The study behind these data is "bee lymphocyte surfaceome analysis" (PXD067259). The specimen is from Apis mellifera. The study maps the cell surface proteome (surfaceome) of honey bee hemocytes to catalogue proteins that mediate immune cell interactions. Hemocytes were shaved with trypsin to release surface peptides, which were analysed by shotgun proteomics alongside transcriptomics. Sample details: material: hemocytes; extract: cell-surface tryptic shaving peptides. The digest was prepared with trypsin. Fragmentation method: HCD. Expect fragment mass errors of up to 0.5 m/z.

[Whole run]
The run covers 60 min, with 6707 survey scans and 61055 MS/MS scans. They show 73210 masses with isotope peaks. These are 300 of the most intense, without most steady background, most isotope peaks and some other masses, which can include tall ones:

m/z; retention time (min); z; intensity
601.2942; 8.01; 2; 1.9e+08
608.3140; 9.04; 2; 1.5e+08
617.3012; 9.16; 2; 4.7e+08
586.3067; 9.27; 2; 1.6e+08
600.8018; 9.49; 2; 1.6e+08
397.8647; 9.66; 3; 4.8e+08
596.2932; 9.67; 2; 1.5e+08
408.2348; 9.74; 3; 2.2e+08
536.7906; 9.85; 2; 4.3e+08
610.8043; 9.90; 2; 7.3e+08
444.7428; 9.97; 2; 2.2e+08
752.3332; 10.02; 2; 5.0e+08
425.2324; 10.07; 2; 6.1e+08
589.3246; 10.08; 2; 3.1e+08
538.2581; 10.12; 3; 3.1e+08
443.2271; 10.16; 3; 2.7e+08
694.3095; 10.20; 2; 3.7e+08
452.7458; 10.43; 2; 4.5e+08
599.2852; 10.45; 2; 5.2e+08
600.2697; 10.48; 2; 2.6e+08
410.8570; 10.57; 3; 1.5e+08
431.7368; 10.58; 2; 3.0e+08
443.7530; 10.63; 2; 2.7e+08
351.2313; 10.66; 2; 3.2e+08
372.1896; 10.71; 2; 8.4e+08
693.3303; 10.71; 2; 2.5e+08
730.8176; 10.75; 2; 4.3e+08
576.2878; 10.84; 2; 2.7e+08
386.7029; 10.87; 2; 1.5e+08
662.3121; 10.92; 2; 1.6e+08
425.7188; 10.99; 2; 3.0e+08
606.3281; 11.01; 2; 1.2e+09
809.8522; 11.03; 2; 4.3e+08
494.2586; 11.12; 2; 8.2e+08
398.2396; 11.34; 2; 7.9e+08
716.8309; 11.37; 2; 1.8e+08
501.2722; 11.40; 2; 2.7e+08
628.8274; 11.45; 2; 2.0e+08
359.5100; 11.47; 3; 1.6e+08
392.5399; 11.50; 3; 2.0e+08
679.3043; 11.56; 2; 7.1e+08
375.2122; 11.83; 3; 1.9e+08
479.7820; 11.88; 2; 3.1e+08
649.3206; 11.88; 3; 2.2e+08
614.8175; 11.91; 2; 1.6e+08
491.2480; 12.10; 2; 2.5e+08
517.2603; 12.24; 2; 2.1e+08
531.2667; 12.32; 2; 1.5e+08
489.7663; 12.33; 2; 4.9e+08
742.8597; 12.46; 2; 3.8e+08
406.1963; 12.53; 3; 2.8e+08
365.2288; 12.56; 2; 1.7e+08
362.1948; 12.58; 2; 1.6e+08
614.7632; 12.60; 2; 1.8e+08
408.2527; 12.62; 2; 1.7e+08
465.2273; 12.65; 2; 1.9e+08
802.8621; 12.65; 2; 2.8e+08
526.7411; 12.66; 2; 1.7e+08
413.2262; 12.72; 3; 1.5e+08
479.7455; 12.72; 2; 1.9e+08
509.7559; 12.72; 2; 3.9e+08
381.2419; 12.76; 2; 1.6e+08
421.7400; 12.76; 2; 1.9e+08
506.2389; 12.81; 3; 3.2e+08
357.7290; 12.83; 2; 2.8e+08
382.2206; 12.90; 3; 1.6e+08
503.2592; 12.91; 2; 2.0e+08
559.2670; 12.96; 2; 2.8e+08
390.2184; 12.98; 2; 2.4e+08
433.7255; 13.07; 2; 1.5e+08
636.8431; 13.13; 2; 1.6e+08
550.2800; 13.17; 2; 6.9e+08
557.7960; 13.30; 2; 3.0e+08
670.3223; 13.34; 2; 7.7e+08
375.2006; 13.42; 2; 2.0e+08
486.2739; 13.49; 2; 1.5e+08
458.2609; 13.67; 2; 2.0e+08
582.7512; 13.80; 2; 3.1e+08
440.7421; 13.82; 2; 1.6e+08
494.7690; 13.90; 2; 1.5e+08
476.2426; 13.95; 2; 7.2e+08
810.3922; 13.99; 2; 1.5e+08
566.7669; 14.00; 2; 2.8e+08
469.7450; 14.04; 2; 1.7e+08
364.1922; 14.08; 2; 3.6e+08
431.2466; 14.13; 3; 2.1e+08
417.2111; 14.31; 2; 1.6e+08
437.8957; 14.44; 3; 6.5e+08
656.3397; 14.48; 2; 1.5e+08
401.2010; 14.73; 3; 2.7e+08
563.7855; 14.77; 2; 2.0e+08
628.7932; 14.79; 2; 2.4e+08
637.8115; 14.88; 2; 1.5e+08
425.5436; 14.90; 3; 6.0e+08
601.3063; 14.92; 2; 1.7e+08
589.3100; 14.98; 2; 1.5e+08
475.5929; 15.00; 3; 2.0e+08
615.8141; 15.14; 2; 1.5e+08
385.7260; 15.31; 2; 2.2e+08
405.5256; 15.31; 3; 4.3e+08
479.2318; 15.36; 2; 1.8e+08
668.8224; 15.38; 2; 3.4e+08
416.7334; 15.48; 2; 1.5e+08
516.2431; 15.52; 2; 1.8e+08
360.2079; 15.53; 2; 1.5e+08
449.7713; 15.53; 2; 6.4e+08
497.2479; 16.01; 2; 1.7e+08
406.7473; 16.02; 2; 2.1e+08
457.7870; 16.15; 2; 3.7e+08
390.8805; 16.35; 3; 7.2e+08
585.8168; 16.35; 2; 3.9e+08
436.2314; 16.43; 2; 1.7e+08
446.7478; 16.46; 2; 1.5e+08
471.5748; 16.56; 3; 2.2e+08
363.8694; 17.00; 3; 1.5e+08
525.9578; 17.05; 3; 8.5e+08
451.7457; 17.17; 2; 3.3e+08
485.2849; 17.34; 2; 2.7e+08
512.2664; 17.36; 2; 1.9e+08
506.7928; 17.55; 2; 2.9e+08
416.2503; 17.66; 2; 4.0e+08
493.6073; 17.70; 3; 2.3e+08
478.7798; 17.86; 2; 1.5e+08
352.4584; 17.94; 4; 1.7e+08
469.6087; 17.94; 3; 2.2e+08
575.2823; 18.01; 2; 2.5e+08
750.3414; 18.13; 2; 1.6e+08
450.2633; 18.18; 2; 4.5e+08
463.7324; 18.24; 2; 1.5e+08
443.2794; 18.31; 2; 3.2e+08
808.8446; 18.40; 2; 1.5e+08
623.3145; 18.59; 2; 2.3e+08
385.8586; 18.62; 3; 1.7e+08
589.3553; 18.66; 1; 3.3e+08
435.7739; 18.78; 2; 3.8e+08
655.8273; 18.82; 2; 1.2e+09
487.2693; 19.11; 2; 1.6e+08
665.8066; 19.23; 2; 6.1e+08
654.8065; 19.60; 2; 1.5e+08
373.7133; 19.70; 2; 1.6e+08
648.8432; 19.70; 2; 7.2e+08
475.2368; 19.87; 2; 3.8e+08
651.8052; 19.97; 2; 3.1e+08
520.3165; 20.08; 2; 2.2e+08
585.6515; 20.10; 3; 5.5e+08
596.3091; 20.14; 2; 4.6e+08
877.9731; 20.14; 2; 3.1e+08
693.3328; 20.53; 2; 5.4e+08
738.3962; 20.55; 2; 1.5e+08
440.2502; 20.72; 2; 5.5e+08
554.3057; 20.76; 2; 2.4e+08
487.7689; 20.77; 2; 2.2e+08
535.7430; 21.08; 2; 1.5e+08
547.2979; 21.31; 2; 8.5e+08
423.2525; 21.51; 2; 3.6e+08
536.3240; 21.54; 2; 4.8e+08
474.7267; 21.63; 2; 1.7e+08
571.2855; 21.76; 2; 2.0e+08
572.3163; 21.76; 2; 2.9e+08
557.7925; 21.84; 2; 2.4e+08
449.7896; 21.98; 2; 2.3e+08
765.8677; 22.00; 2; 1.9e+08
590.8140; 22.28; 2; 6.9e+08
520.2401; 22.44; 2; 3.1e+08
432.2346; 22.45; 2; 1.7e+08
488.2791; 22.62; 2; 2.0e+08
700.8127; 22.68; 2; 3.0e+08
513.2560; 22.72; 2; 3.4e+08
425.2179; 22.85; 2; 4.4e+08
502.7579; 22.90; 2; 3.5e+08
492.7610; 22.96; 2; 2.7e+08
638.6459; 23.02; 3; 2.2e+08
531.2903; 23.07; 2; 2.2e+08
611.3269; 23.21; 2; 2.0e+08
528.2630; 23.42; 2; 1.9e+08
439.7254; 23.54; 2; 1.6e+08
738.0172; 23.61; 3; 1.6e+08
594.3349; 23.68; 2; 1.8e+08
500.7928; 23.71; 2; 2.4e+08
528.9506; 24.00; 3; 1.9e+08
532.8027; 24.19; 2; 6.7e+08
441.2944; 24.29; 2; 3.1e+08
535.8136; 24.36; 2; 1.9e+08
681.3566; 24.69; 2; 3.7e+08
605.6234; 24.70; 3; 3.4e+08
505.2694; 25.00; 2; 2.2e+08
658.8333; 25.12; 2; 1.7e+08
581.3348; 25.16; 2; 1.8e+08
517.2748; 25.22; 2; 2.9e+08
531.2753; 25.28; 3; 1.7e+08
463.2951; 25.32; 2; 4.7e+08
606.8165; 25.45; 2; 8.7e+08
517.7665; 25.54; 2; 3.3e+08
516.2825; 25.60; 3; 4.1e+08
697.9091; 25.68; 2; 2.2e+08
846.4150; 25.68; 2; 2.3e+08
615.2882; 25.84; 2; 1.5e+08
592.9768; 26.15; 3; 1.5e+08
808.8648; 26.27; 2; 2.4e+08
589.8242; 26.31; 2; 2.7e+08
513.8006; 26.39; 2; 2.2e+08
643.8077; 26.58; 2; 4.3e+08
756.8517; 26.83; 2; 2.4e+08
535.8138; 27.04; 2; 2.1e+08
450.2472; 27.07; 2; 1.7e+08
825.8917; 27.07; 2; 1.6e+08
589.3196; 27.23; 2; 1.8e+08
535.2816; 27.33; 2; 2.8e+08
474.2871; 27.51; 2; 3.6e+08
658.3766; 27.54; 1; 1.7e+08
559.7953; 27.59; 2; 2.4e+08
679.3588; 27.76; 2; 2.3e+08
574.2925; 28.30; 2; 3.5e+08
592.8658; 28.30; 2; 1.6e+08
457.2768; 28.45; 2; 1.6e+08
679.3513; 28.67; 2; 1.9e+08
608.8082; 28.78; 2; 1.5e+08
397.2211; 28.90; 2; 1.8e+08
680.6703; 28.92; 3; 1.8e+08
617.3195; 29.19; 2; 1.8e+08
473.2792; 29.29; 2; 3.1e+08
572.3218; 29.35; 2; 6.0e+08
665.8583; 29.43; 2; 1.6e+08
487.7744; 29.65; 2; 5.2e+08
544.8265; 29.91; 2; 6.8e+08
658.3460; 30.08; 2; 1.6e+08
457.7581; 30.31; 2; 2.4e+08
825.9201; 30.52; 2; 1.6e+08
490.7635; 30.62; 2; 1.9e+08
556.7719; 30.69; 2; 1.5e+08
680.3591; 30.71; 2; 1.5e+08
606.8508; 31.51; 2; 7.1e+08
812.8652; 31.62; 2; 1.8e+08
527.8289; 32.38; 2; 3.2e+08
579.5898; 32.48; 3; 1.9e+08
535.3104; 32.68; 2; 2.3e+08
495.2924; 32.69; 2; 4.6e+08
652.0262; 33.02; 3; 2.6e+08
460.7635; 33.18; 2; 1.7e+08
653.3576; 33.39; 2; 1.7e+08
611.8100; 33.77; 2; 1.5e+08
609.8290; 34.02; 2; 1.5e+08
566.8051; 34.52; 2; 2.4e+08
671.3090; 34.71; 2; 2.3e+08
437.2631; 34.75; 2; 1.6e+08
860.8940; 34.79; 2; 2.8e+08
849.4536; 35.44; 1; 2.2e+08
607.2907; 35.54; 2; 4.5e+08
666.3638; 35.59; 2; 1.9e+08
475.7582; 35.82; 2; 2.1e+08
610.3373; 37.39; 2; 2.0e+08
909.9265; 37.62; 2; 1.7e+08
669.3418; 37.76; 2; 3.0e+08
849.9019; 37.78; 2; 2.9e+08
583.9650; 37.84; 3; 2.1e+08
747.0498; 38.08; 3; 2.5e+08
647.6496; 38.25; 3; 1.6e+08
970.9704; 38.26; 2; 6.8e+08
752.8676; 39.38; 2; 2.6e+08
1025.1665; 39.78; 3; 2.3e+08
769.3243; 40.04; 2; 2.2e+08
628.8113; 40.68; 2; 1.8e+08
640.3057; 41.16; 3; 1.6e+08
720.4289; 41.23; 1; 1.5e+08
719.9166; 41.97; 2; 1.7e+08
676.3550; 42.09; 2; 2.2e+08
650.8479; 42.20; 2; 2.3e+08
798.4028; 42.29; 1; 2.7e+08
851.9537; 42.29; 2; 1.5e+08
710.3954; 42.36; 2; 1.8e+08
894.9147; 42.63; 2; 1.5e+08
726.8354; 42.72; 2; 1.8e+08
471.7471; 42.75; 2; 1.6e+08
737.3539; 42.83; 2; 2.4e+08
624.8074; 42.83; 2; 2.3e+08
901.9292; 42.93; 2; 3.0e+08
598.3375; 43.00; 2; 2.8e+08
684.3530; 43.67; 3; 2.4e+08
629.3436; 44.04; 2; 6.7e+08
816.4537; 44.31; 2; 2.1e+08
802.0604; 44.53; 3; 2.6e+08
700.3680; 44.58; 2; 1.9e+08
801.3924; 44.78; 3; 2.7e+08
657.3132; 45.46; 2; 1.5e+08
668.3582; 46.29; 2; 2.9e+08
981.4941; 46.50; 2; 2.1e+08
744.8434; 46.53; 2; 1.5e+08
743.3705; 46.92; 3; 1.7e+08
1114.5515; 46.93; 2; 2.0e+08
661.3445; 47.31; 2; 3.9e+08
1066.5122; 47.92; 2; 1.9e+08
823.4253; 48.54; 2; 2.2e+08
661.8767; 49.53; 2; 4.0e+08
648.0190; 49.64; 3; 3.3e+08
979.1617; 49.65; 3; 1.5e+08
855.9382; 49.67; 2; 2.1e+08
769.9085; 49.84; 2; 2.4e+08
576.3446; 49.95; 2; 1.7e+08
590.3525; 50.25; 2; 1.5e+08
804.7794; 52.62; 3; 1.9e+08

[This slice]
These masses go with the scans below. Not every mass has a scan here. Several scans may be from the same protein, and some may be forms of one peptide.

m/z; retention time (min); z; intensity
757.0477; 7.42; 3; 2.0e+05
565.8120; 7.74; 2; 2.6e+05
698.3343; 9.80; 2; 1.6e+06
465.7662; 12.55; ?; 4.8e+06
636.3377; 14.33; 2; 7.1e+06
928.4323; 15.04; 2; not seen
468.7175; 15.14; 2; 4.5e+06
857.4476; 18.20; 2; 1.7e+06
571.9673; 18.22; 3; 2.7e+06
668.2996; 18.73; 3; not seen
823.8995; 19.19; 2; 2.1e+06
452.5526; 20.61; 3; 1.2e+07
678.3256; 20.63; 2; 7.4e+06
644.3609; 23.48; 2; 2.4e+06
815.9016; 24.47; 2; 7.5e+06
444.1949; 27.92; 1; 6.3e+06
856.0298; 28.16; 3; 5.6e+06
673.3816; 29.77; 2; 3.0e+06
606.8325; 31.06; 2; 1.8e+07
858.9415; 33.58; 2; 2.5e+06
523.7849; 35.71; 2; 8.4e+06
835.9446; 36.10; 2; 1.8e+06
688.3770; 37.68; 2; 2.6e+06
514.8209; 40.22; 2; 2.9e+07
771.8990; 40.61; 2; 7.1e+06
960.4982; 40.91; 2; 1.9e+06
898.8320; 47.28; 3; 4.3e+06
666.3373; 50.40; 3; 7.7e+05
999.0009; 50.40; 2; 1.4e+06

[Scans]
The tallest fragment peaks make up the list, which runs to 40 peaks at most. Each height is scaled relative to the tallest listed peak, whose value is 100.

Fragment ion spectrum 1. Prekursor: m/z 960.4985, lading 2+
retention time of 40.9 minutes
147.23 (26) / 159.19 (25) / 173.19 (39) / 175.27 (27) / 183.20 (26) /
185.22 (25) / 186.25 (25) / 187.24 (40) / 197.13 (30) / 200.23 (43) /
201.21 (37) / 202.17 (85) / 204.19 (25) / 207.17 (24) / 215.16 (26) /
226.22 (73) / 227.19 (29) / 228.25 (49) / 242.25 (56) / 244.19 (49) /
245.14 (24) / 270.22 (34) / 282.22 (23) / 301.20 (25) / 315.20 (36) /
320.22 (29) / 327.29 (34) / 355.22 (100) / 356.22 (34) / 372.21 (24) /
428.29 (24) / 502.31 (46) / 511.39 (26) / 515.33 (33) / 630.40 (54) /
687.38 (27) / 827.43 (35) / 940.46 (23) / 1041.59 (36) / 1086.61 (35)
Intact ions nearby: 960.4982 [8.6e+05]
Matched peaks:
y2 207.17
y3 320.22
b2 242.25
b10 1086.61
Match: LKPQEFQGGTITVSNLGM
Match confidence: 60%
Source protein: Acetyltransferase component of pyruvate dehydrogenase complex (LOC100576646, A0A7M7MQF4), if the peptide is right

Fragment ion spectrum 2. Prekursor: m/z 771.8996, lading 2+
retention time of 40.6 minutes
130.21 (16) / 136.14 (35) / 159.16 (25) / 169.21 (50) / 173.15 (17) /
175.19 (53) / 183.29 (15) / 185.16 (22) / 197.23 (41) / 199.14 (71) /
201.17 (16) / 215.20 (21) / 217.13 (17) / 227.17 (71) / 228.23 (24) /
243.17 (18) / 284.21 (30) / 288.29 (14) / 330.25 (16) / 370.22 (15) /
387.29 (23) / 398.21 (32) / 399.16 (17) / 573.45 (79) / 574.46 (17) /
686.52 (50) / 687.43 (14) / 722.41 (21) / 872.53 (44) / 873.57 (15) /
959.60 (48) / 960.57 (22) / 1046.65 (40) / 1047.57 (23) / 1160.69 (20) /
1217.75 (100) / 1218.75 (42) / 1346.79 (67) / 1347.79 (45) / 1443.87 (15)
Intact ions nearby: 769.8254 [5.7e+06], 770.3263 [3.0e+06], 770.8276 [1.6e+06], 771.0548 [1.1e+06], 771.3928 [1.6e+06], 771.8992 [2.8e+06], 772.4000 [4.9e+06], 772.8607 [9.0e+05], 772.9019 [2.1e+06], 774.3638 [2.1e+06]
Matched peaks:
y1 175.19
y2 288.29
y3 387.29
y5 573.45
y6 686.52
y7 872.53
y8 959.60
y9 1046.65
y10 1160.69
y11 1217.75
y12 1346.79
y13 1443.87
y13++ 722.41
b2 197.23
a2 169.21
Imm-W 159.16
y5 M+1 574.46
y6 M+1 687.43
y7 M+1 873.57
y8 M+1 960.57
y9 M+1 1047.57
y11 M+1 1218.75
y12 M+1 1347.79
Match: VPEGNSSWLGEVIR
Match confidence: 99%
Source protein: Acetyltransferase component of pyruvate dehydrogenase complex (LOC100576646, A0A7M7MQF4)

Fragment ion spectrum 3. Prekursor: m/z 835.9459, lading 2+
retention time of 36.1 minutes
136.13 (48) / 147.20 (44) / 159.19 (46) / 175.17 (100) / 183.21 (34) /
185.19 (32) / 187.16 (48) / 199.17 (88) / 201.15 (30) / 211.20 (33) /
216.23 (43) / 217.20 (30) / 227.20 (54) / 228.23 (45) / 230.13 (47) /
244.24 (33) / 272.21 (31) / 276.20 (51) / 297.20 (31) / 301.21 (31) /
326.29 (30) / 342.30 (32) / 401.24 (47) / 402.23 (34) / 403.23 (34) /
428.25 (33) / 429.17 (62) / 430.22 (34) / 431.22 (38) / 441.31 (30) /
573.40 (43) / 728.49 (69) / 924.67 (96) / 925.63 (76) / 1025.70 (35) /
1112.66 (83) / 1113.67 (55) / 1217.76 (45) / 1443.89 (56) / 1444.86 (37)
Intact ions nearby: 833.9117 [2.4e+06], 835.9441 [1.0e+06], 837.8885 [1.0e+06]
Against scan 2, the neutral mass is about 128.09 Da heavier. Shared peaks include that scan's y1, y5, y11 and y13.
Matched peaks:
y1 175.17
y5 573.40
y11 1217.76
y13 1443.89
b2-NH3 211.20
a3 297.20
Imm-W 159.19
y13 M+1 1444.86
Match: KVPEGNSSWLGEVIR
Match confidence: 90%
Source protein: Acetyltransferase component of pyruvate dehydrogenase complex (LOC100576646, A0A7M7MQF4)

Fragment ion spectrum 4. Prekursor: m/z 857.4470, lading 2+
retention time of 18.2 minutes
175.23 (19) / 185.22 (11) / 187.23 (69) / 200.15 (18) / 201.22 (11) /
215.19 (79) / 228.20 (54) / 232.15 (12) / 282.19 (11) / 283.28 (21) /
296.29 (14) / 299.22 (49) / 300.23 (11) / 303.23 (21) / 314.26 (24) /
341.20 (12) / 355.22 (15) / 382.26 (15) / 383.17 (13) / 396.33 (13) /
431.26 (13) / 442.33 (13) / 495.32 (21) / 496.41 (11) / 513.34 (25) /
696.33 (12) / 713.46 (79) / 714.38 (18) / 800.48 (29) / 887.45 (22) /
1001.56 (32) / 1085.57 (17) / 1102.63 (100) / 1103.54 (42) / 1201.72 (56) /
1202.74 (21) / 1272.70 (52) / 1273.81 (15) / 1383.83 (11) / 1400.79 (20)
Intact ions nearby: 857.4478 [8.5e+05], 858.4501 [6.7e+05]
Matched peaks:
y1 175.23
y2 232.15
y3 303.23
y4 431.26
y8 800.48
y9 887.45
y10 1001.56
y11 1102.63
y12 1201.72
y13 1272.70
y14 1400.79
b2 215.19
b3 314.26
b4 442.33
b5 513.34
y11-NH3 1085.57
b3-H2O 296.29
b5-H2O 495.32
a2 187.23
a14 1383.83
y7-NH3 or b7-NH3 696.33
y7 or b7 713.46
y11 M+1 1103.54
y12 M+1 1202.74
y13 M+1 1273.81
Match: TIVQAVTNSSPGQQAGR
Match confidence: 99%
Source protein: Transcription initiation factor TFIID subunit 6 (409735, A0A7M7MRQ9)

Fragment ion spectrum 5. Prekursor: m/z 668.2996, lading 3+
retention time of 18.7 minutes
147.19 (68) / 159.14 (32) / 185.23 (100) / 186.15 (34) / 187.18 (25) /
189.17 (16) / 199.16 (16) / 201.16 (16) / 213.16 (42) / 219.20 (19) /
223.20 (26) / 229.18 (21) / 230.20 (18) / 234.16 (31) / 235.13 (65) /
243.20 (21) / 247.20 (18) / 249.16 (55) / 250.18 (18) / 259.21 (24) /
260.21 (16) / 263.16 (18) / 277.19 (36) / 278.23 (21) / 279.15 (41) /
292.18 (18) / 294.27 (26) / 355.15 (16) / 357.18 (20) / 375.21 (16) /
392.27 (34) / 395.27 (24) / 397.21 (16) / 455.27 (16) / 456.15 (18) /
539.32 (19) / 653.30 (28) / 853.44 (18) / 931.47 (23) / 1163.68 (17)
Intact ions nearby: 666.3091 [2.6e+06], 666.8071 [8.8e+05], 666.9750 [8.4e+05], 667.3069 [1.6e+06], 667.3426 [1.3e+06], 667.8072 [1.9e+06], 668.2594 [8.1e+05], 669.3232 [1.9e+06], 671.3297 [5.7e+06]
Matched peaks: no ion series assigned
Match: none found

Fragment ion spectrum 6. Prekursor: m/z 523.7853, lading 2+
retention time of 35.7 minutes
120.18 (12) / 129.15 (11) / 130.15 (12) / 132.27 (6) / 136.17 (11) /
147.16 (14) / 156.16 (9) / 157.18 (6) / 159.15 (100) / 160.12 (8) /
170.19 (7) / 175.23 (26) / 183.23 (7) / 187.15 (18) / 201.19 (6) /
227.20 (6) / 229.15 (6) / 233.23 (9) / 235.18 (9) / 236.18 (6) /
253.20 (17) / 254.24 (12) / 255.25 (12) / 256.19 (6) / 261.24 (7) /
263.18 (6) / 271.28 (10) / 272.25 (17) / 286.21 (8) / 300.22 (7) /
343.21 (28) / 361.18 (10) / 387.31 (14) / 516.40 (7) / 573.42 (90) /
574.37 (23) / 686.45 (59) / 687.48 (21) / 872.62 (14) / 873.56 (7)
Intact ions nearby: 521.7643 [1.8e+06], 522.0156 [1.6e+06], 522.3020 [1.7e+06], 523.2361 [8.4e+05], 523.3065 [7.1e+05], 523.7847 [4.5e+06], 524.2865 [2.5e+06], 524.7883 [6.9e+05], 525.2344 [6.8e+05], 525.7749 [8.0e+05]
Relative to scan 2, this peptide measures about 496.23 Da lighter. Recurring here: that scan's y3, y5, y6 and y7.
Matched peaks:
y3 387.31
y4 516.40
y5 573.42
y6 686.45
y7 872.62
b3 361.18
y2-NH3 271.28
b3-H2O 343.21
a2 147.16
y1 or b2 175.23
Imm-W 159.15
y5 M+1 574.37
y6 M+1 687.48
y7 M+1 873.56
Match: SSWLGEVIR
Match confidence: 99%
Source protein: Acetyltransferase component of pyruvate dehydrogenase complex (LOC100576646, A0A7M7MQF4)

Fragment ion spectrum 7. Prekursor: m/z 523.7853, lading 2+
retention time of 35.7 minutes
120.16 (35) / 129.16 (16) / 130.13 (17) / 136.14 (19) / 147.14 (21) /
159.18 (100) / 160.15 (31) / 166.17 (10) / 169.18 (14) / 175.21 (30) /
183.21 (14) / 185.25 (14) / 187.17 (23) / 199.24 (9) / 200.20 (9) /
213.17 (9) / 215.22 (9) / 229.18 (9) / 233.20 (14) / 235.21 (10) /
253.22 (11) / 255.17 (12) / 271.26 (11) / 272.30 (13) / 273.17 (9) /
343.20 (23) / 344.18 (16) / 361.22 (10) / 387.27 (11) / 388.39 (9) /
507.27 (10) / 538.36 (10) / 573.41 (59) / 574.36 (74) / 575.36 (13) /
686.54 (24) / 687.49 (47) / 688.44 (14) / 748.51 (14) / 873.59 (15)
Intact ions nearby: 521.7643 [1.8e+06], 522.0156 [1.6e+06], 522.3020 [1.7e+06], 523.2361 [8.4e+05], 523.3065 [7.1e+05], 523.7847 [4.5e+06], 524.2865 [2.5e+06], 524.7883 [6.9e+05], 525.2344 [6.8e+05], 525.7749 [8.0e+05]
The same precursor as scan 6 and at about the same time. The peaks in common include that scan's b3, y3, y5 and y6.
Matched peaks:
y3 387.27
y5 573.41
y6 686.54
b3 361.22
y2-NH3 271.26
b3-H2O 343.20
a2 147.14
y1 or b2 175.21
Imm-W 159.18
Match: SSWLGEVIR
Match confidence: 98%
Source protein: Acetyltransferase component of pyruvate dehydrogenase complex (LOC100576646, A0A7M7MQF4)

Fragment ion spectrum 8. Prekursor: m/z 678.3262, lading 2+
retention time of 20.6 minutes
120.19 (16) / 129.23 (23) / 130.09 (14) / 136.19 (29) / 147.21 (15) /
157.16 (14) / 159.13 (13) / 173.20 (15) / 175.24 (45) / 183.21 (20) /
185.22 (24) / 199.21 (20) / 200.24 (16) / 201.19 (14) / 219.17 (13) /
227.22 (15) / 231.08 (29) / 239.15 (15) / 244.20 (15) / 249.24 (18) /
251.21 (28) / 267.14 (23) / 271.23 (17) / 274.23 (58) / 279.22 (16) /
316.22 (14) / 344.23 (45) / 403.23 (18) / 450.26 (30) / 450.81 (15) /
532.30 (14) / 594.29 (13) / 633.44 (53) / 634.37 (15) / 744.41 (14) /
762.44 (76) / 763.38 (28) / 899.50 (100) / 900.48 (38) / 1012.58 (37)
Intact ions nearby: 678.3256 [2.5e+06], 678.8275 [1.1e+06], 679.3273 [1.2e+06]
Matched peaks:
y1 175.24
y2 274.23
y3 403.23
y4 532.30
y5 633.44
y6 762.44
y7 899.50
y7++ 450.26
y8 1012.58
b2 231.08
b3 344.23
b5 594.29
y1-H2O 157.16
y6-H2O 744.41
a3 316.22
y5 M+1 634.37
y6 M+1 763.38
y7 M+1 900.48
Match: DDILHETEEVR
Match confidence: 99%
Source protein: Cytochrome b-c1 complex subunit 7 (551757, A0A7M7R9Q1)

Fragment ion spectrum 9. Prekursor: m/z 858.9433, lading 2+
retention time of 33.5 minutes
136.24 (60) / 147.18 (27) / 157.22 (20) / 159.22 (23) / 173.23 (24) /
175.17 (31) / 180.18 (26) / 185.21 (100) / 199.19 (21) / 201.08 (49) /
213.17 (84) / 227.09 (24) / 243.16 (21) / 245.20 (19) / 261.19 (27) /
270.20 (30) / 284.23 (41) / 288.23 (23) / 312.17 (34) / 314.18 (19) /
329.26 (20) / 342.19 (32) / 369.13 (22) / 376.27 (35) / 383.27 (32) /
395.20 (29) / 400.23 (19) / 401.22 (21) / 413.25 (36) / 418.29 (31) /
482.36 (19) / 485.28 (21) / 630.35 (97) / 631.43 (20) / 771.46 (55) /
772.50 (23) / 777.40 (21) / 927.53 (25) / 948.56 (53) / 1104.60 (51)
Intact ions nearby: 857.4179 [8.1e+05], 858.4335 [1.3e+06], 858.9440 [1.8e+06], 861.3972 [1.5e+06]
Matched peaks:
y1 147.18
y4 418.29
y6 630.35
y7 777.40
y9 948.56
y11 1104.60
b2 213.17
b3 284.23
b4 413.25
y4-H2O 400.23
y4-NH3 401.22
b4-H2O 395.20
b5-H2O 482.36
a2 185.21
y6 M+1 631.43
Match: VIAESIGVGNFPDEAAK
Match confidence: 99%
Source protein: Transcription initiation factor TFIID subunit 6 (409735, A0A7M7MRQ9)

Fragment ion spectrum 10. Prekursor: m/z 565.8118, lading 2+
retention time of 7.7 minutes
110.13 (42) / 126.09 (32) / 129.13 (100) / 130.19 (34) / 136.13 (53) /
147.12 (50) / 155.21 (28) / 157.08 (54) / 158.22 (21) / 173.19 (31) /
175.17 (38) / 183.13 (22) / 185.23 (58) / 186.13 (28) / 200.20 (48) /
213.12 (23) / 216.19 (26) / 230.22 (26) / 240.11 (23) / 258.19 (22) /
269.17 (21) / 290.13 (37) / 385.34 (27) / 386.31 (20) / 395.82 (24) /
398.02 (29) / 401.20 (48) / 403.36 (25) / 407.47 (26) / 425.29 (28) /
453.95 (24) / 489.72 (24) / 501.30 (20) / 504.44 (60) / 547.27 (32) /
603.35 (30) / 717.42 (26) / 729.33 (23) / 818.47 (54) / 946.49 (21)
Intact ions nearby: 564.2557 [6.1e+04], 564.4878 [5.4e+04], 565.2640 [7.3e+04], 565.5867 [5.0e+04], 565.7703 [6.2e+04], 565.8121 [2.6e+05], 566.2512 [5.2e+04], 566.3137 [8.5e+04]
Matched peaks:
y1 147.12
y3 403.36
y4 504.44
y5 603.35
y6 717.42
y7 818.47
y8 946.49
b2 185.23
y1-H2O 129.13
y2-NH3 258.19
y3-H2O 385.34
a2 157.08
Match: IAQTNVTQQK
Match confidence: 99%
Source protein: Transcription initiation factor TFIID subunit 6 (409735, A0A7M7MRQ9)

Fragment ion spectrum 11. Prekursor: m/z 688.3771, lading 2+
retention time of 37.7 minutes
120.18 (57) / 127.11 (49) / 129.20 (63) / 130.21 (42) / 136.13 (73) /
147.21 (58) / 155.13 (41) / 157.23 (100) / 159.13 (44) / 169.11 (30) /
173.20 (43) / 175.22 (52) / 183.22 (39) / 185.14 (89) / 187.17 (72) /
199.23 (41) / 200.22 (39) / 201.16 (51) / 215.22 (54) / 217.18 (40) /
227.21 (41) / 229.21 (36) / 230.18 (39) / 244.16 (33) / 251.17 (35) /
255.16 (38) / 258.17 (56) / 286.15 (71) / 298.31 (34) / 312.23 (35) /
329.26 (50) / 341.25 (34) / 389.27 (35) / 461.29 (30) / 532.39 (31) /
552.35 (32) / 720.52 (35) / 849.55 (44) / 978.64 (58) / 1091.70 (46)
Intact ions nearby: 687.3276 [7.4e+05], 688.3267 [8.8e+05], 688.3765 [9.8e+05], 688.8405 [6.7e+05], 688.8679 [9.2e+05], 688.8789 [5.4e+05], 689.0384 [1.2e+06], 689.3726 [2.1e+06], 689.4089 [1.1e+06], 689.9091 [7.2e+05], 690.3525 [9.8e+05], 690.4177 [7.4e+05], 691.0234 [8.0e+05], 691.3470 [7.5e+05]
Matched peaks:
y1 147.21
y3 389.27
y4 552.35
y7 849.55
b2 185.14
b3 298.31
y1-H2O 129.20
a2 157.23
Imm-Y 136.13
Match: ALLDNPSLYLEK
Match confidence: 99%
Source protein: Transcription initiation factor TFIID subunit 6 (409735, A0A7M7MRQ9)

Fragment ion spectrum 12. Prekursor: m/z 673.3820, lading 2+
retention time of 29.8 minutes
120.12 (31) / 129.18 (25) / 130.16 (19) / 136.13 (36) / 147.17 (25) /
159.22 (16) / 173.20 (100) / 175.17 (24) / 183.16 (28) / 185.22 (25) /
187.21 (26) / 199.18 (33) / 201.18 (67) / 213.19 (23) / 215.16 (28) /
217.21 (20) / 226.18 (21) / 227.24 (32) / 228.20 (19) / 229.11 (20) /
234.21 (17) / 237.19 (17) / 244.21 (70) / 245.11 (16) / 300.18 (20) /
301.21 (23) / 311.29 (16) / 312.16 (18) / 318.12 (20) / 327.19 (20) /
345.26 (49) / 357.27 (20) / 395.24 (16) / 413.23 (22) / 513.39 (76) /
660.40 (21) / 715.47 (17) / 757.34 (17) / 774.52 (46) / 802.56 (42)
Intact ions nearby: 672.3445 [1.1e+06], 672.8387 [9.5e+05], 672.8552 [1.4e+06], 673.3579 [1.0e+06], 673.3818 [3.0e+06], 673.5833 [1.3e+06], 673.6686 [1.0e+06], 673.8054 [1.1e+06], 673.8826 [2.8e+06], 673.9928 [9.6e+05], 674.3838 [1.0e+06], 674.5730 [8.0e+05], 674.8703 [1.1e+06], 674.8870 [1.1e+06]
Matched peaks:
y1 147.17
y2 244.21
y3 345.26
y7 715.47
y8 802.56
b2 201.18
y1-H2O 129.18
y2-H2O 226.18
b2-H2O 183.16
b3-H2O 312.16
b4-H2O 413.23
b8-H2O 757.34
a2 173.20
a7 660.40
Match: LSETLSGSLITPK
Match confidence: 99%
Source protein: Actin-related protein 3 (410115, A0A7M7TF48)

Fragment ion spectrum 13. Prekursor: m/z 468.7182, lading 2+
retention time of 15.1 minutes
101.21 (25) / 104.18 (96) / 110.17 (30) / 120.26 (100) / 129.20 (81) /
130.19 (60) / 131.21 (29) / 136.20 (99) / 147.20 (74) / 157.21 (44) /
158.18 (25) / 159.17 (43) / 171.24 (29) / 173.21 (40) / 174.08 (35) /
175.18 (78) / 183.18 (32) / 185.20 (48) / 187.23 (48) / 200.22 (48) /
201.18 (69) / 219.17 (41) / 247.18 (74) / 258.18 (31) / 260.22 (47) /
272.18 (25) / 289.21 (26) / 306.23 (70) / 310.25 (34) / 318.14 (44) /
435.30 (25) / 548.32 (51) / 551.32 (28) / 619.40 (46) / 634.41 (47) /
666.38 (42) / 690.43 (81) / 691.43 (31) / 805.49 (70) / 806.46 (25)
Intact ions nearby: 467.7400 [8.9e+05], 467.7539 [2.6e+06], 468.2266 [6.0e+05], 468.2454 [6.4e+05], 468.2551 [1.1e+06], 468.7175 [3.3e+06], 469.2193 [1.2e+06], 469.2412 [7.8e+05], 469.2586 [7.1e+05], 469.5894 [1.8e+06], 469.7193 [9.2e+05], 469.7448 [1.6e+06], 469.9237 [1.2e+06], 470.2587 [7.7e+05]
Matched peaks:
y1 175.18
y2 306.23
y3 435.30
y4 548.32
y5 619.40
y5++ 310.25
y6 690.43
y7 805.49
b2 247.18
b3 318.14
y1-H2O 157.21
y2-NH3 289.21
a2 219.17
y6 M+1 691.43
y7 M+1 806.46
Match: MDAALEMR
Match confidence: 99%
Source protein: Acetyltransferase component of pyruvate dehydrogenase complex (LOC100576646, A0A7M7MQF4)

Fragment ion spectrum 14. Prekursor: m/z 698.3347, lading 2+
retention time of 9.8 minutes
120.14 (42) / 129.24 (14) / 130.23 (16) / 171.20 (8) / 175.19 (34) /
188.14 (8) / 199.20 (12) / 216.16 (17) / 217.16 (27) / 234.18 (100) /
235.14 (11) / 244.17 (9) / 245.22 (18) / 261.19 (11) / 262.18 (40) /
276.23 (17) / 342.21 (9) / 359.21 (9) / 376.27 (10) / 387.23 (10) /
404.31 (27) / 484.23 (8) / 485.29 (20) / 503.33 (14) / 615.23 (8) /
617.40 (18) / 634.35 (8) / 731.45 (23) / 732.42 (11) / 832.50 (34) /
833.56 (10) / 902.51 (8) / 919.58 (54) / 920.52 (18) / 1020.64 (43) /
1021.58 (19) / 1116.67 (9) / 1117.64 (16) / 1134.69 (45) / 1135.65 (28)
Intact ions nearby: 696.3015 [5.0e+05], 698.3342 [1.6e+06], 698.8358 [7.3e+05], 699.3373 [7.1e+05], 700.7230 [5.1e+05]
Matched peaks:
y1 175.19
y2 276.23
y3 404.31
y4 503.33
y5 617.40
y6 731.45
y7 832.50
y8 919.58
y9 1020.64
y10 1134.69
b2 262.18
b3 376.27
y3-NH3 387.23
y4-H2O 485.29
y8-NH3 902.51
y10-H2O 1116.67
y10-NH3 1117.64
b2-H2O 244.17
b2-NH3 245.22
b3-NH3 359.21
a2 234.18
Imm-F 120.14
y6 M+1 732.42
y7 M+1 833.56
y8 M+1 920.52
y9 M+1 1021.58
y10 M+1 1135.65
Match: NFNTSTNNVQTR
Match confidence: 99%
Source protein: Transcription initiation factor TFIID subunit 6 (409735, A0A7M7MRQ9)

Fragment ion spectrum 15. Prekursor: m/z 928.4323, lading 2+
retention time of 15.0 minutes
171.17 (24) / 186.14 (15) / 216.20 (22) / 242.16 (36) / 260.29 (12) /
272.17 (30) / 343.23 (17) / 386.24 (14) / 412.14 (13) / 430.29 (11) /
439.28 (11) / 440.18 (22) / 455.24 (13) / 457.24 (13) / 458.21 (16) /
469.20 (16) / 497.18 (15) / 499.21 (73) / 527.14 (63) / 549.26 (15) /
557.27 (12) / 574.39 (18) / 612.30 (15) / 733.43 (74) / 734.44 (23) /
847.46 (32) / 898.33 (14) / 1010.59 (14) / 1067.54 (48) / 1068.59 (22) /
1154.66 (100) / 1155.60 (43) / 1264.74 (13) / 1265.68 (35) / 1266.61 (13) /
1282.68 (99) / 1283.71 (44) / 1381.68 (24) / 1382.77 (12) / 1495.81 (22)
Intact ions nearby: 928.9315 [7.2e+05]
Matched peaks:
y2 272.17
y5 549.26
y7 733.43
y8 847.46
y9 1010.59
y10 1067.54
y11 1154.66
y12 1282.68
y13 1381.68
y14 1495.81
b3 260.29
b6 574.39
b2-H2O 171.17
b3-H2O 242.16
b4-H2O 343.23
b5-H2O 457.24
b5-NH3 458.21
b6-NH3 557.27
y7 M+1 734.44
y10 M+1 1068.59
y11 M+1 1155.60
y12 M+1 1283.71
y13 M+1 1382.77
Match: TSATNVQSGYNPSGGYPR
Match confidence: 99%
Source protein: Poly(U)-specific endoribonuclease homolog (LOC552734, A0A7M7RBC3)

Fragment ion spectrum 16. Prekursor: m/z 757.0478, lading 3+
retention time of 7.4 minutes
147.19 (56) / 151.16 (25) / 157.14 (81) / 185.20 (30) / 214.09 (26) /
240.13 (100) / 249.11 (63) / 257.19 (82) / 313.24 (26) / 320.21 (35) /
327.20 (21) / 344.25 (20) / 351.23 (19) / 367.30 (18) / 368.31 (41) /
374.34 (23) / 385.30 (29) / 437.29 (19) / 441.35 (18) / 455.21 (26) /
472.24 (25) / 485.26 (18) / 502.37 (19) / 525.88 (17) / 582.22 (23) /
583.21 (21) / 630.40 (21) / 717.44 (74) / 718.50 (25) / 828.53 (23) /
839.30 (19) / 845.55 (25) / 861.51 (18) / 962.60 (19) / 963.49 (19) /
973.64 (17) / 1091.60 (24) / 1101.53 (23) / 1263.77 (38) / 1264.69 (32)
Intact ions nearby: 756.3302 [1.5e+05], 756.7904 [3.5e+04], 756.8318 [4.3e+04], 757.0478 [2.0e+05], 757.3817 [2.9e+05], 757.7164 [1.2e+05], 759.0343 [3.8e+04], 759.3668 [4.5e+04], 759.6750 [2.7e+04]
Matched peaks:
y1 147.19
y3 374.34
y4 502.37
y5 630.40
y6 717.44
y7 845.55
y8 973.64
y9 1101.53
b2 185.20
b3 313.24
b4 441.35
y4-NH3 485.26
y7-NH3 828.53
a2 157.14
y6 M+1 718.50
Match: AIQQQSQQQQQQQSQQQVK
Match confidence: 99%
Source protein: Transcription initiation factor TFIID subunit 6 (409735, A0A7M7MRQ9)

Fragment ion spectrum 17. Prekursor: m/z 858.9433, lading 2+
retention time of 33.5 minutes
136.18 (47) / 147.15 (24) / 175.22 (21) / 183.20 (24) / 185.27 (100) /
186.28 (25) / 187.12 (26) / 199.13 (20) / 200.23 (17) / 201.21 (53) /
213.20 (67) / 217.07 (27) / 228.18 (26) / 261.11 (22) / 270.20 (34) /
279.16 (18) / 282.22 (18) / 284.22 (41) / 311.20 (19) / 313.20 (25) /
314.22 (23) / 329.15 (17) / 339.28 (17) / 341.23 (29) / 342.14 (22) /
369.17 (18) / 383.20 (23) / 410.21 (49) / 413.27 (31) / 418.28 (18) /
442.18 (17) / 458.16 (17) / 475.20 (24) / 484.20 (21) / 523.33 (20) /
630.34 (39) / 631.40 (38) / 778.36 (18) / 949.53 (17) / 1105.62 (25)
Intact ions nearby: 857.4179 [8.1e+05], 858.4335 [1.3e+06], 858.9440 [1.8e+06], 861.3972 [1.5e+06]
Same precursor as scan 9 and at about the same time. Recurring here: scan 9's b2, b3, b4, y1, y4 and y6.
Matched peaks:
y1 147.15
y4 418.28
y6 630.34
y9++ 475.20
b2 213.20
b3 284.22
b4 413.27
a2 185.27
Match: VIAESIGVGNFPDEAAK
Match confidence: 90%
Source protein: Transcription initiation factor TFIID subunit 6 (409735, A0A7M7MRQ9)

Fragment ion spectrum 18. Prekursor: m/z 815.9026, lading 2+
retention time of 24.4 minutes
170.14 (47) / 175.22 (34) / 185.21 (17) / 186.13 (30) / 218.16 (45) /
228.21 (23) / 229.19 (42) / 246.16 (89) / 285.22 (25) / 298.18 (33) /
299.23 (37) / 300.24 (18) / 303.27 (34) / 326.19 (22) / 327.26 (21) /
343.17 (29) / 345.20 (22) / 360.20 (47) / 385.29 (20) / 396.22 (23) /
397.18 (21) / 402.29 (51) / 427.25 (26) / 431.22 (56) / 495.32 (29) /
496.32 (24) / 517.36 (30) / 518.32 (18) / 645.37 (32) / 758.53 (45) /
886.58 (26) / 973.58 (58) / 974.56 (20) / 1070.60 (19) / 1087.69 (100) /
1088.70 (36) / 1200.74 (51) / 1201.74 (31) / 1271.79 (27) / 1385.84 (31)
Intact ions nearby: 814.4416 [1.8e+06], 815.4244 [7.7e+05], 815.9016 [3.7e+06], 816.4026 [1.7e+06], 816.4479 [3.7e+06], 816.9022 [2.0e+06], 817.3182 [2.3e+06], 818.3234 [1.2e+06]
Matched peaks:
y1 175.22
y2 303.27
y3 402.29
y4 517.36
y5 645.37
y6 758.53
y7 886.58
y8 973.58
y9 1087.69
y10 1200.74
y11 1271.79
y12 1385.84
b2 246.16
b3 360.20
b4 431.22
y2-H2O 285.22
y3-NH3 385.29
y9-NH3 1070.60
b2-H2O 228.21
b2-NH3 229.19
b3-NH3 343.17
a2 218.16
y8 M+1 974.56
y9 M+1 1088.70
y10 M+1 1201.74
Match: NMNALNSQLQDVQR
Match confidence: 99%
Source protein: Vesicle-trafficking protein SEC22b-B (413394, A0A7M7R6M3)

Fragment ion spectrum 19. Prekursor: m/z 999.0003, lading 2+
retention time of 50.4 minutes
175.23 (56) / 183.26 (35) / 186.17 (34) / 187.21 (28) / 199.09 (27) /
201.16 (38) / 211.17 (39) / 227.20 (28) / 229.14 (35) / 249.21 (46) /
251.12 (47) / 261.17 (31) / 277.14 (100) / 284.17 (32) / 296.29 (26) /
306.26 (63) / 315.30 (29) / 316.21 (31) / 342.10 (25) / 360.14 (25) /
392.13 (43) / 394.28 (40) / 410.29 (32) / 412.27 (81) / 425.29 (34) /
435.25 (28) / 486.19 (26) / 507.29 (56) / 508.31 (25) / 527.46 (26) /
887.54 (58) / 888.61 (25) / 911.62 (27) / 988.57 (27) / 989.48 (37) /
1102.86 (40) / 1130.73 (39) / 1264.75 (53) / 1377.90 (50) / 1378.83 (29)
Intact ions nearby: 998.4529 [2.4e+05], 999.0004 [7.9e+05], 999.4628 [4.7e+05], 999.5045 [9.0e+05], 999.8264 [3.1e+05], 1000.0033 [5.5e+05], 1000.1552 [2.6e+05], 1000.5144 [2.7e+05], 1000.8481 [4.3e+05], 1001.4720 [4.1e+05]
Matched peaks:
y1 175.23
y2 306.26
y3 435.25
y7 887.54
y8 988.57
y10 1264.75
y11 1377.90
b2 277.14
b3 392.13
b4 507.29
a2 249.21
b4 M+1 508.31
y7 M+1 888.61
y11 M+1 1378.83
Match: FEDDILYLTPIIEEMR
Match confidence: 99%
Source protein: Cytochrome b-c1 complex subunit 7 (551757, A0A7M7R9Q1)

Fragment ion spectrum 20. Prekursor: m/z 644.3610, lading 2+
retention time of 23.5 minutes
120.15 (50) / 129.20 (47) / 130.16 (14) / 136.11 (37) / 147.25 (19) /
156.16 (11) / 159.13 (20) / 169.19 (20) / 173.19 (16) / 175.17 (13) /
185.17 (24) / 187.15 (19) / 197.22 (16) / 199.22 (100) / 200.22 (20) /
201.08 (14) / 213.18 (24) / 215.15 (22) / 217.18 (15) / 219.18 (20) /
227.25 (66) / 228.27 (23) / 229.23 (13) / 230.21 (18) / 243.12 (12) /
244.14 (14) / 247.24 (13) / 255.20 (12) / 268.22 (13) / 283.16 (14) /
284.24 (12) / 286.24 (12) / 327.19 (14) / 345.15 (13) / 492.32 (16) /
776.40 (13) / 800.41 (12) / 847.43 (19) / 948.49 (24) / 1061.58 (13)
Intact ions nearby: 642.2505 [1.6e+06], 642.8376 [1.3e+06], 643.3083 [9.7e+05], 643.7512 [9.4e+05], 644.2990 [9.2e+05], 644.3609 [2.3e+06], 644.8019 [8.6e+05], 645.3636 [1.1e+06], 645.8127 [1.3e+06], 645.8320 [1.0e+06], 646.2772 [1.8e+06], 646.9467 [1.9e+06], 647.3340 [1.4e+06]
Matched peaks:
y1 147.25
y4 492.32
y7 776.40
y8 847.43
y9 948.49
y10 1061.58
b2 227.25
y1-H2O 129.20
y2-NH3 217.18
y3-H2O 345.15
a2 199.22
Match: IIITAGNIEESK
Match confidence: 99%
Source protein: Deoxyribonuclease TATDN1 (LOC411837, A0A7M7R5J3)

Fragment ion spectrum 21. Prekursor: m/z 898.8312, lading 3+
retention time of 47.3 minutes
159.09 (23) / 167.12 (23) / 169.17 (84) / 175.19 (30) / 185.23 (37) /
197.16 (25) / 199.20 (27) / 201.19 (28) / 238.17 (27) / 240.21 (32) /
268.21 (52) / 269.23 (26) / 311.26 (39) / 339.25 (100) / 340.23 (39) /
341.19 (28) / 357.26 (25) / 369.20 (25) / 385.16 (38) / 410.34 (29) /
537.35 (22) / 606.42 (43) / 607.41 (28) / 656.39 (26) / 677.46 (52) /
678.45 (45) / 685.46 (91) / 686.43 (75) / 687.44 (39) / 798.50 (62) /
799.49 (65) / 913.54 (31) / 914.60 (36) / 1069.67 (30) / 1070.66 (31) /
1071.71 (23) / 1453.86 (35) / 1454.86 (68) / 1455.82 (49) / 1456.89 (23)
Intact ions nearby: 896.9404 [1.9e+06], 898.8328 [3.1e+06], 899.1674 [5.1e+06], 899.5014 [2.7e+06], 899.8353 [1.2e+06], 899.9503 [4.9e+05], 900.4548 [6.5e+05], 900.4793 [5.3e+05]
Matched peaks:
y1 175.19
y6 685.46
y7 798.50
y8 913.54
y10 1069.67
y14 1453.86
b2 169.17
b3 268.21
b4 339.25
b7 606.42
b8 677.46
a3 240.21
a4 311.26
Match: PAVAPAVAPTVAPVPSAEGVDIPVSNIR
Match confidence: 90%
Source protein: Acetyltransferase component of pyruvate dehydrogenase complex (LOC100576646, A0A7M7MQF4)

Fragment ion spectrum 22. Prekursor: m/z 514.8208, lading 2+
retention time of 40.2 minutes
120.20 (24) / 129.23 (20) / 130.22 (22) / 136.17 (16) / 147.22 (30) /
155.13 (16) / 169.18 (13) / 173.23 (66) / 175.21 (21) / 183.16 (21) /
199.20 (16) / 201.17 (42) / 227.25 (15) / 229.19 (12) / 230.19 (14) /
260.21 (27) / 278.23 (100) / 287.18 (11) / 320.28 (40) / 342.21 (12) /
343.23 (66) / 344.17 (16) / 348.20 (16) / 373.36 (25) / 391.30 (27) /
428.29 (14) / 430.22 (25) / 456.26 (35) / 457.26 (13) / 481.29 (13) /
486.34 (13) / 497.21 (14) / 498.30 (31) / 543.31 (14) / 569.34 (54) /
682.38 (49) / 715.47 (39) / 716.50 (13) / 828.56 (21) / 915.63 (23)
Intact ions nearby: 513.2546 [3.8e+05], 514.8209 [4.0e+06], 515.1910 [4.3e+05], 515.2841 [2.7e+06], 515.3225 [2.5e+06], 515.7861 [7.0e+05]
Matched peaks:
y1 147.22
y2 260.21
y3 373.36
y4 486.34
y6 715.47
y7 828.56
y8 915.63
b2 201.17
b4 428.29
b5 543.31
y1-H2O 129.23
y1-NH3 130.22
b2-H2O 183.16
a2 173.23
y6 M+1 716.50
Match: LSINDIIIK
Match confidence: 99%
Source protein: Acetyltransferase component of pyruvate dehydrogenase complex (LOC100576646, A0A7M7MQF4)

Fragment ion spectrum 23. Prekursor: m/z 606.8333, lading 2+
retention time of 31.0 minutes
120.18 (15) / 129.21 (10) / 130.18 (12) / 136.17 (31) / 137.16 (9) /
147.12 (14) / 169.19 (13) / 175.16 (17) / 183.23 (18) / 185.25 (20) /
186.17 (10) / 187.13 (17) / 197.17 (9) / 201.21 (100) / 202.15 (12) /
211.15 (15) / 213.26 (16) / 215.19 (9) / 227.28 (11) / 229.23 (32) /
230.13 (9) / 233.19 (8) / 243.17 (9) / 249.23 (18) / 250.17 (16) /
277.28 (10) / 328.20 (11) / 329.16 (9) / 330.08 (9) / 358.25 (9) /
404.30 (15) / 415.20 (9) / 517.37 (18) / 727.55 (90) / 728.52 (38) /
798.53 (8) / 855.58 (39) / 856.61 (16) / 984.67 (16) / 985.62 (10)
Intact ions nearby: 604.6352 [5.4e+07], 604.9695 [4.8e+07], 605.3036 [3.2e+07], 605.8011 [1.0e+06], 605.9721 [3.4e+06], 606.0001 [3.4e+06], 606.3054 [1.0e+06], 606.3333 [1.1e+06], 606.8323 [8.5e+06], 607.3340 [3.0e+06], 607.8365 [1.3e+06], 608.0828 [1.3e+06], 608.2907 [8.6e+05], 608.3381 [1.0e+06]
Matched peaks:
y1 175.16
y4 404.30
y5 517.37
y7 727.55
y8 798.53
y9 855.58
y10 984.67
b2 229.23
b3 358.25
b4 415.20
b2-H2O 211.15
a2 201.21
y7 M+1 728.52
y9 M+1 856.61
y10 M+1 985.62
Match: DLEGAPLLSAAR
Match confidence: 99%
Source protein: Acetyltransferase component of pyruvate dehydrogenase complex (LOC100576646, A0A7M7MQF4)

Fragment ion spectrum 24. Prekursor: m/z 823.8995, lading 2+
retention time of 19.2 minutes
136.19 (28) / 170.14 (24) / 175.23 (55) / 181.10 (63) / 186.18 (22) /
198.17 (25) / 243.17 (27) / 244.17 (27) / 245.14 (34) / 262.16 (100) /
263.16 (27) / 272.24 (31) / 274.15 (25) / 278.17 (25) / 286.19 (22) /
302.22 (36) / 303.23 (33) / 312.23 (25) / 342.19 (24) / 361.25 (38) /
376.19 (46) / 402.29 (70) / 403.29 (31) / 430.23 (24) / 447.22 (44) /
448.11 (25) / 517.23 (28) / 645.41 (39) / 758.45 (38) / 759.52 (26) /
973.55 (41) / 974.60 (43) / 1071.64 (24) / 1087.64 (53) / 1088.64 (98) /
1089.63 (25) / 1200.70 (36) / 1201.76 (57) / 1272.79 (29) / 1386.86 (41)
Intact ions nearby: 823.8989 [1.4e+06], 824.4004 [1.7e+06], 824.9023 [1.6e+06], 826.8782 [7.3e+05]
Compared with scan 18, this peptide measures about 15.99 Da heavier. The peaks in common include scan 18's y1, y3, y4, y5, y6, y8, y9 and y10. Shifted by that mass: that scan's b2 to 262.16, b3 to 376.19, b4 to 447.22.
Matched peaks:
y1 175.23
y3 402.29
y4 517.23
y5 645.41
y6 758.45
y8 973.55
y9 1087.64
y10 1200.70
b2 262.16
b3 376.19
b4 447.22
y2-NH3 286.19
b2-H2O 244.17
b2-NH3 245.14
b4-NH3 430.23
Match: NM(ox)NALNSQLQDVQR
Match confidence: 99%
Source protein: Vesicle-trafficking protein SEC22b-B (413394, A0A7M7R6M3)

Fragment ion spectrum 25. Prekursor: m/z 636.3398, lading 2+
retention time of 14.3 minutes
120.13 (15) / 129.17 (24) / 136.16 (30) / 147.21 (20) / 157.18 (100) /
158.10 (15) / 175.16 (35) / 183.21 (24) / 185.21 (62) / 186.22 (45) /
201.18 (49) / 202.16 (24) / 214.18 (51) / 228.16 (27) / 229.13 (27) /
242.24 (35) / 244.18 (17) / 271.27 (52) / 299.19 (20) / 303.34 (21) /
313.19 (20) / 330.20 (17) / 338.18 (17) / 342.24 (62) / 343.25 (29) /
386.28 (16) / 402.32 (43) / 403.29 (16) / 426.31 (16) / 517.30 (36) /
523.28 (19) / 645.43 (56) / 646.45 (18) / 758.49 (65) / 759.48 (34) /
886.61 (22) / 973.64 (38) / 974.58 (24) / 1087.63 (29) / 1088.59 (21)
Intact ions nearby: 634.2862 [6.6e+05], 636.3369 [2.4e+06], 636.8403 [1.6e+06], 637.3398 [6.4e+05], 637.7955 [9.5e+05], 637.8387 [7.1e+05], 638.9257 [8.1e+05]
Relative to scan 18, this peptide measures about 359.13 Da lighter. Shared peaks include that scan's y2, y3, y4, y5, y6, y7, y8 and y9.
Matched peaks:
y1 175.16
y2 303.34
y3 402.32
y4 517.30
y5 645.43
y6 758.49
y7 886.61
y8 973.64
y9 1087.63
b2 185.21
b3 299.19
b4 386.28
a2 157.18
a3 271.27
y3 M+1 403.29
y5 M+1 646.45
y6 M+1 759.48
y8 M+1 974.58
y9 M+1 1088.59
Match: ALNSQLQDVQR
Match confidence: 99%
Source protein: Vesicle-trafficking protein SEC22b-B (413394, A0A7M7R6M3)

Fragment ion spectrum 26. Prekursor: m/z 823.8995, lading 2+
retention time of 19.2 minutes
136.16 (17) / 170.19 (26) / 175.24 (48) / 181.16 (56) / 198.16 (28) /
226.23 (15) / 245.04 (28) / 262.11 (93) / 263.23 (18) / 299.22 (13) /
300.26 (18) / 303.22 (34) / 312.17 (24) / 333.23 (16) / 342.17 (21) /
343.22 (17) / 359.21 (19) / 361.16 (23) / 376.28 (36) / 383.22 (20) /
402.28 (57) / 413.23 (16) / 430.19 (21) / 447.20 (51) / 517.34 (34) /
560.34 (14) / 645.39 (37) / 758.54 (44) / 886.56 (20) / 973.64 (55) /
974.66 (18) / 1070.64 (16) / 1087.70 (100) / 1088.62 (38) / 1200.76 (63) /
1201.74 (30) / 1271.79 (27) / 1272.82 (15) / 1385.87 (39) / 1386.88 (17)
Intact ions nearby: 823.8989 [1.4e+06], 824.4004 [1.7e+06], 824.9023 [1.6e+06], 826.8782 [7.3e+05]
Same precursor as scan 24 and at about the same time. Shared peaks include that scan's y1, y3, y4, y5, y6, y8, y9 and y10.
Matched peaks:
y1 175.24
y2 303.22
y3 402.28
y4 517.34
y5 645.39
y6 758.54
y7 886.56
y8 973.64
y9 1087.70
y10 1200.76
y11 1271.79
y12 1385.87
b2 262.11
b3 376.28
b4 447.20
b5 560.34
y9-NH3 1070.64
b2-NH3 245.04
b3-NH3 359.21
b4-NH3 430.19
y8 M+1 974.66
y9 M+1 1088.62
y10 M+1 1201.74
y11 M+1 1272.82
y12 M+1 1386.88
Match: NM(ox)NALNSQLQDVQR
Match confidence: 99%
Source protein: Vesicle-trafficking protein SEC22b-B (413394, A0A7M7R6M3)

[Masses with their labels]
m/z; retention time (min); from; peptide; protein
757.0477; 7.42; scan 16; AIQQQSQQQQQQQSQQQVK; Transcription initiation factor TFIID subunit 6 (A0A7M7MRQ9)
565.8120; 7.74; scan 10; IAQTNVTQQK; Transcription initiation factor TFIID subunit 6 (A0A7M7MRQ9)
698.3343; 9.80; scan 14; NFNTSTNNVQTR; Transcription initiation factor TFIID subunit 6 (A0A7M7MRQ9)
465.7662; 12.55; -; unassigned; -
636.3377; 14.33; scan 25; ALNSQLQDVQR; Vesicle-trafficking protein SEC22b-B (A0A7M7R6M3)
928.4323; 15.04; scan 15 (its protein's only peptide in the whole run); TSATNVQSGYNPSGGYPR; Poly(U)-specific endoribonuclease homolog (A0A7M7RBC3) (rests on one peptide)
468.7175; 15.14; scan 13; MDAALEMR; Acetyltransferase component of pyruvate dehydrogenase complex (A0A7M7MQF4)
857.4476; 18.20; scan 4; TIVQAVTNSSPGQQAGR; Transcription initiation factor TFIID subunit 6 (A0A7M7MRQ9)
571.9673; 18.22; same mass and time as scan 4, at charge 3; TIVQAVTNSSPGQQAGR; Transcription initiation factor TFIID subunit 6 (A0A7M7MRQ9)
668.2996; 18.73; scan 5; unassigned; -
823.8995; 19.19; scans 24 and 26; NM(ox)NALNSQLQDVQR; Vesicle-trafficking protein SEC22b-B (A0A7M7R6M3)
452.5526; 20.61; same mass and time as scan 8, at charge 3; DDILHETEEVR; Cytochrome b-c1 complex subunit 7 (A0A7M7R9Q1)
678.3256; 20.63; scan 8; DDILHETEEVR; Cytochrome b-c1 complex subunit 7 (A0A7M7R9Q1)
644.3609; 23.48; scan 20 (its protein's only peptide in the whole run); IIITAGNIEESK; Deoxyribonuclease TATDN1 (A0A7M7R5J3) (rests on one peptide)
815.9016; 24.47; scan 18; NMNALNSQLQDVQR; Vesicle-trafficking protein SEC22b-B (A0A7M7R6M3)
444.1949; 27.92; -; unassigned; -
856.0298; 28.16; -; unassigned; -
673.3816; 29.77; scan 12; LSETLSGSLITPK; Actin-related protein 3 (A0A7M7TF48)
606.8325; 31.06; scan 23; DLEGAPLLSAAR; Acetyltransferase component of pyruvate dehydrogenase complex (A0A7M7MQF4)
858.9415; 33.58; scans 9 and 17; VIAESIGVGNFPDEAAK; Transcription initiation factor TFIID subunit 6 (A0A7M7MRQ9)
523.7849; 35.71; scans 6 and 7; SSWLGEVIR; Acetyltransferase component of pyruvate dehydrogenase complex (A0A7M7MQF4)
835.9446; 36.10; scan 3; KVPEGNSSWLGEVIR; Acetyltransferase component of pyruvate dehydrogenase complex (A0A7M7MQF4)
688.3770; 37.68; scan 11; ALLDNPSLYLEK; Transcription initiation factor TFIID subunit 6 (A0A7M7MRQ9)
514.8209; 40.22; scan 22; LSINDIIIK; Acetyltransferase component of pyruvate dehydrogenase complex (A0A7M7MQF4)
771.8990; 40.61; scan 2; VPEGNSSWLGEVIR; Acetyltransferase component of pyruvate dehydrogenase complex (A0A7M7MQF4)
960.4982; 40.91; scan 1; LKPQEFQGGTITVSNLGM (uncertain); Acetyltransferase component of pyruvate dehydrogenase complex (A0A7M7MQF4), if the peptide is right
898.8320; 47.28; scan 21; PAVAPAVAPTVAPVPSAEGVDIPVSNIR; Acetyltransferase component of pyruvate dehydrogenase complex (A0A7M7MQF4)
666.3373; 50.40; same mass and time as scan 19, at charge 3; FEDDILYLTPIIEEMR; Cytochrome b-c1 complex subunit 7 (A0A7M7R9Q1)
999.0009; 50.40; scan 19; FEDDILYLTPIIEEMR; Cytochrome b-c1 complex subunit 7 (A0A7M7R9Q1)

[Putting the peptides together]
- Scans 2, 3, 6, 7, 13, 21, 22 and 23: 7 peptides of Acetyltransferase component of pyruvate dehydrogenase complex (LOC100576646, A0A7M7MQF4). These scans cover residues 245-284, 309-316, 330-338 and 346-360 of its 503 residues. Scan 1 may belong here too.
- Scans 4, 9, 10, 11, 14, 16 and 17: 6 peptides of Transcription initiation factor TFIID subunit 6 (409735, A0A7M7MRQ9). These scans cover residues 19-35, 279-290, 334-345, 488-504 and 544-572 of its 629 residues.
- Scans 8 and 19: 2 peptides of Cytochrome b-c1 complex subunit 7 (551757, A0A7M7R9Q1). These scans cover residues 34-44 and 83-98 of its 110 residues.
- Scans 18, 24, 25 and 26: 2 peptides of Vesicle-trafficking protein SEC22b-B (413394, A0A7M7R6M3). These scans cover residues 134-147 of its 213 residues.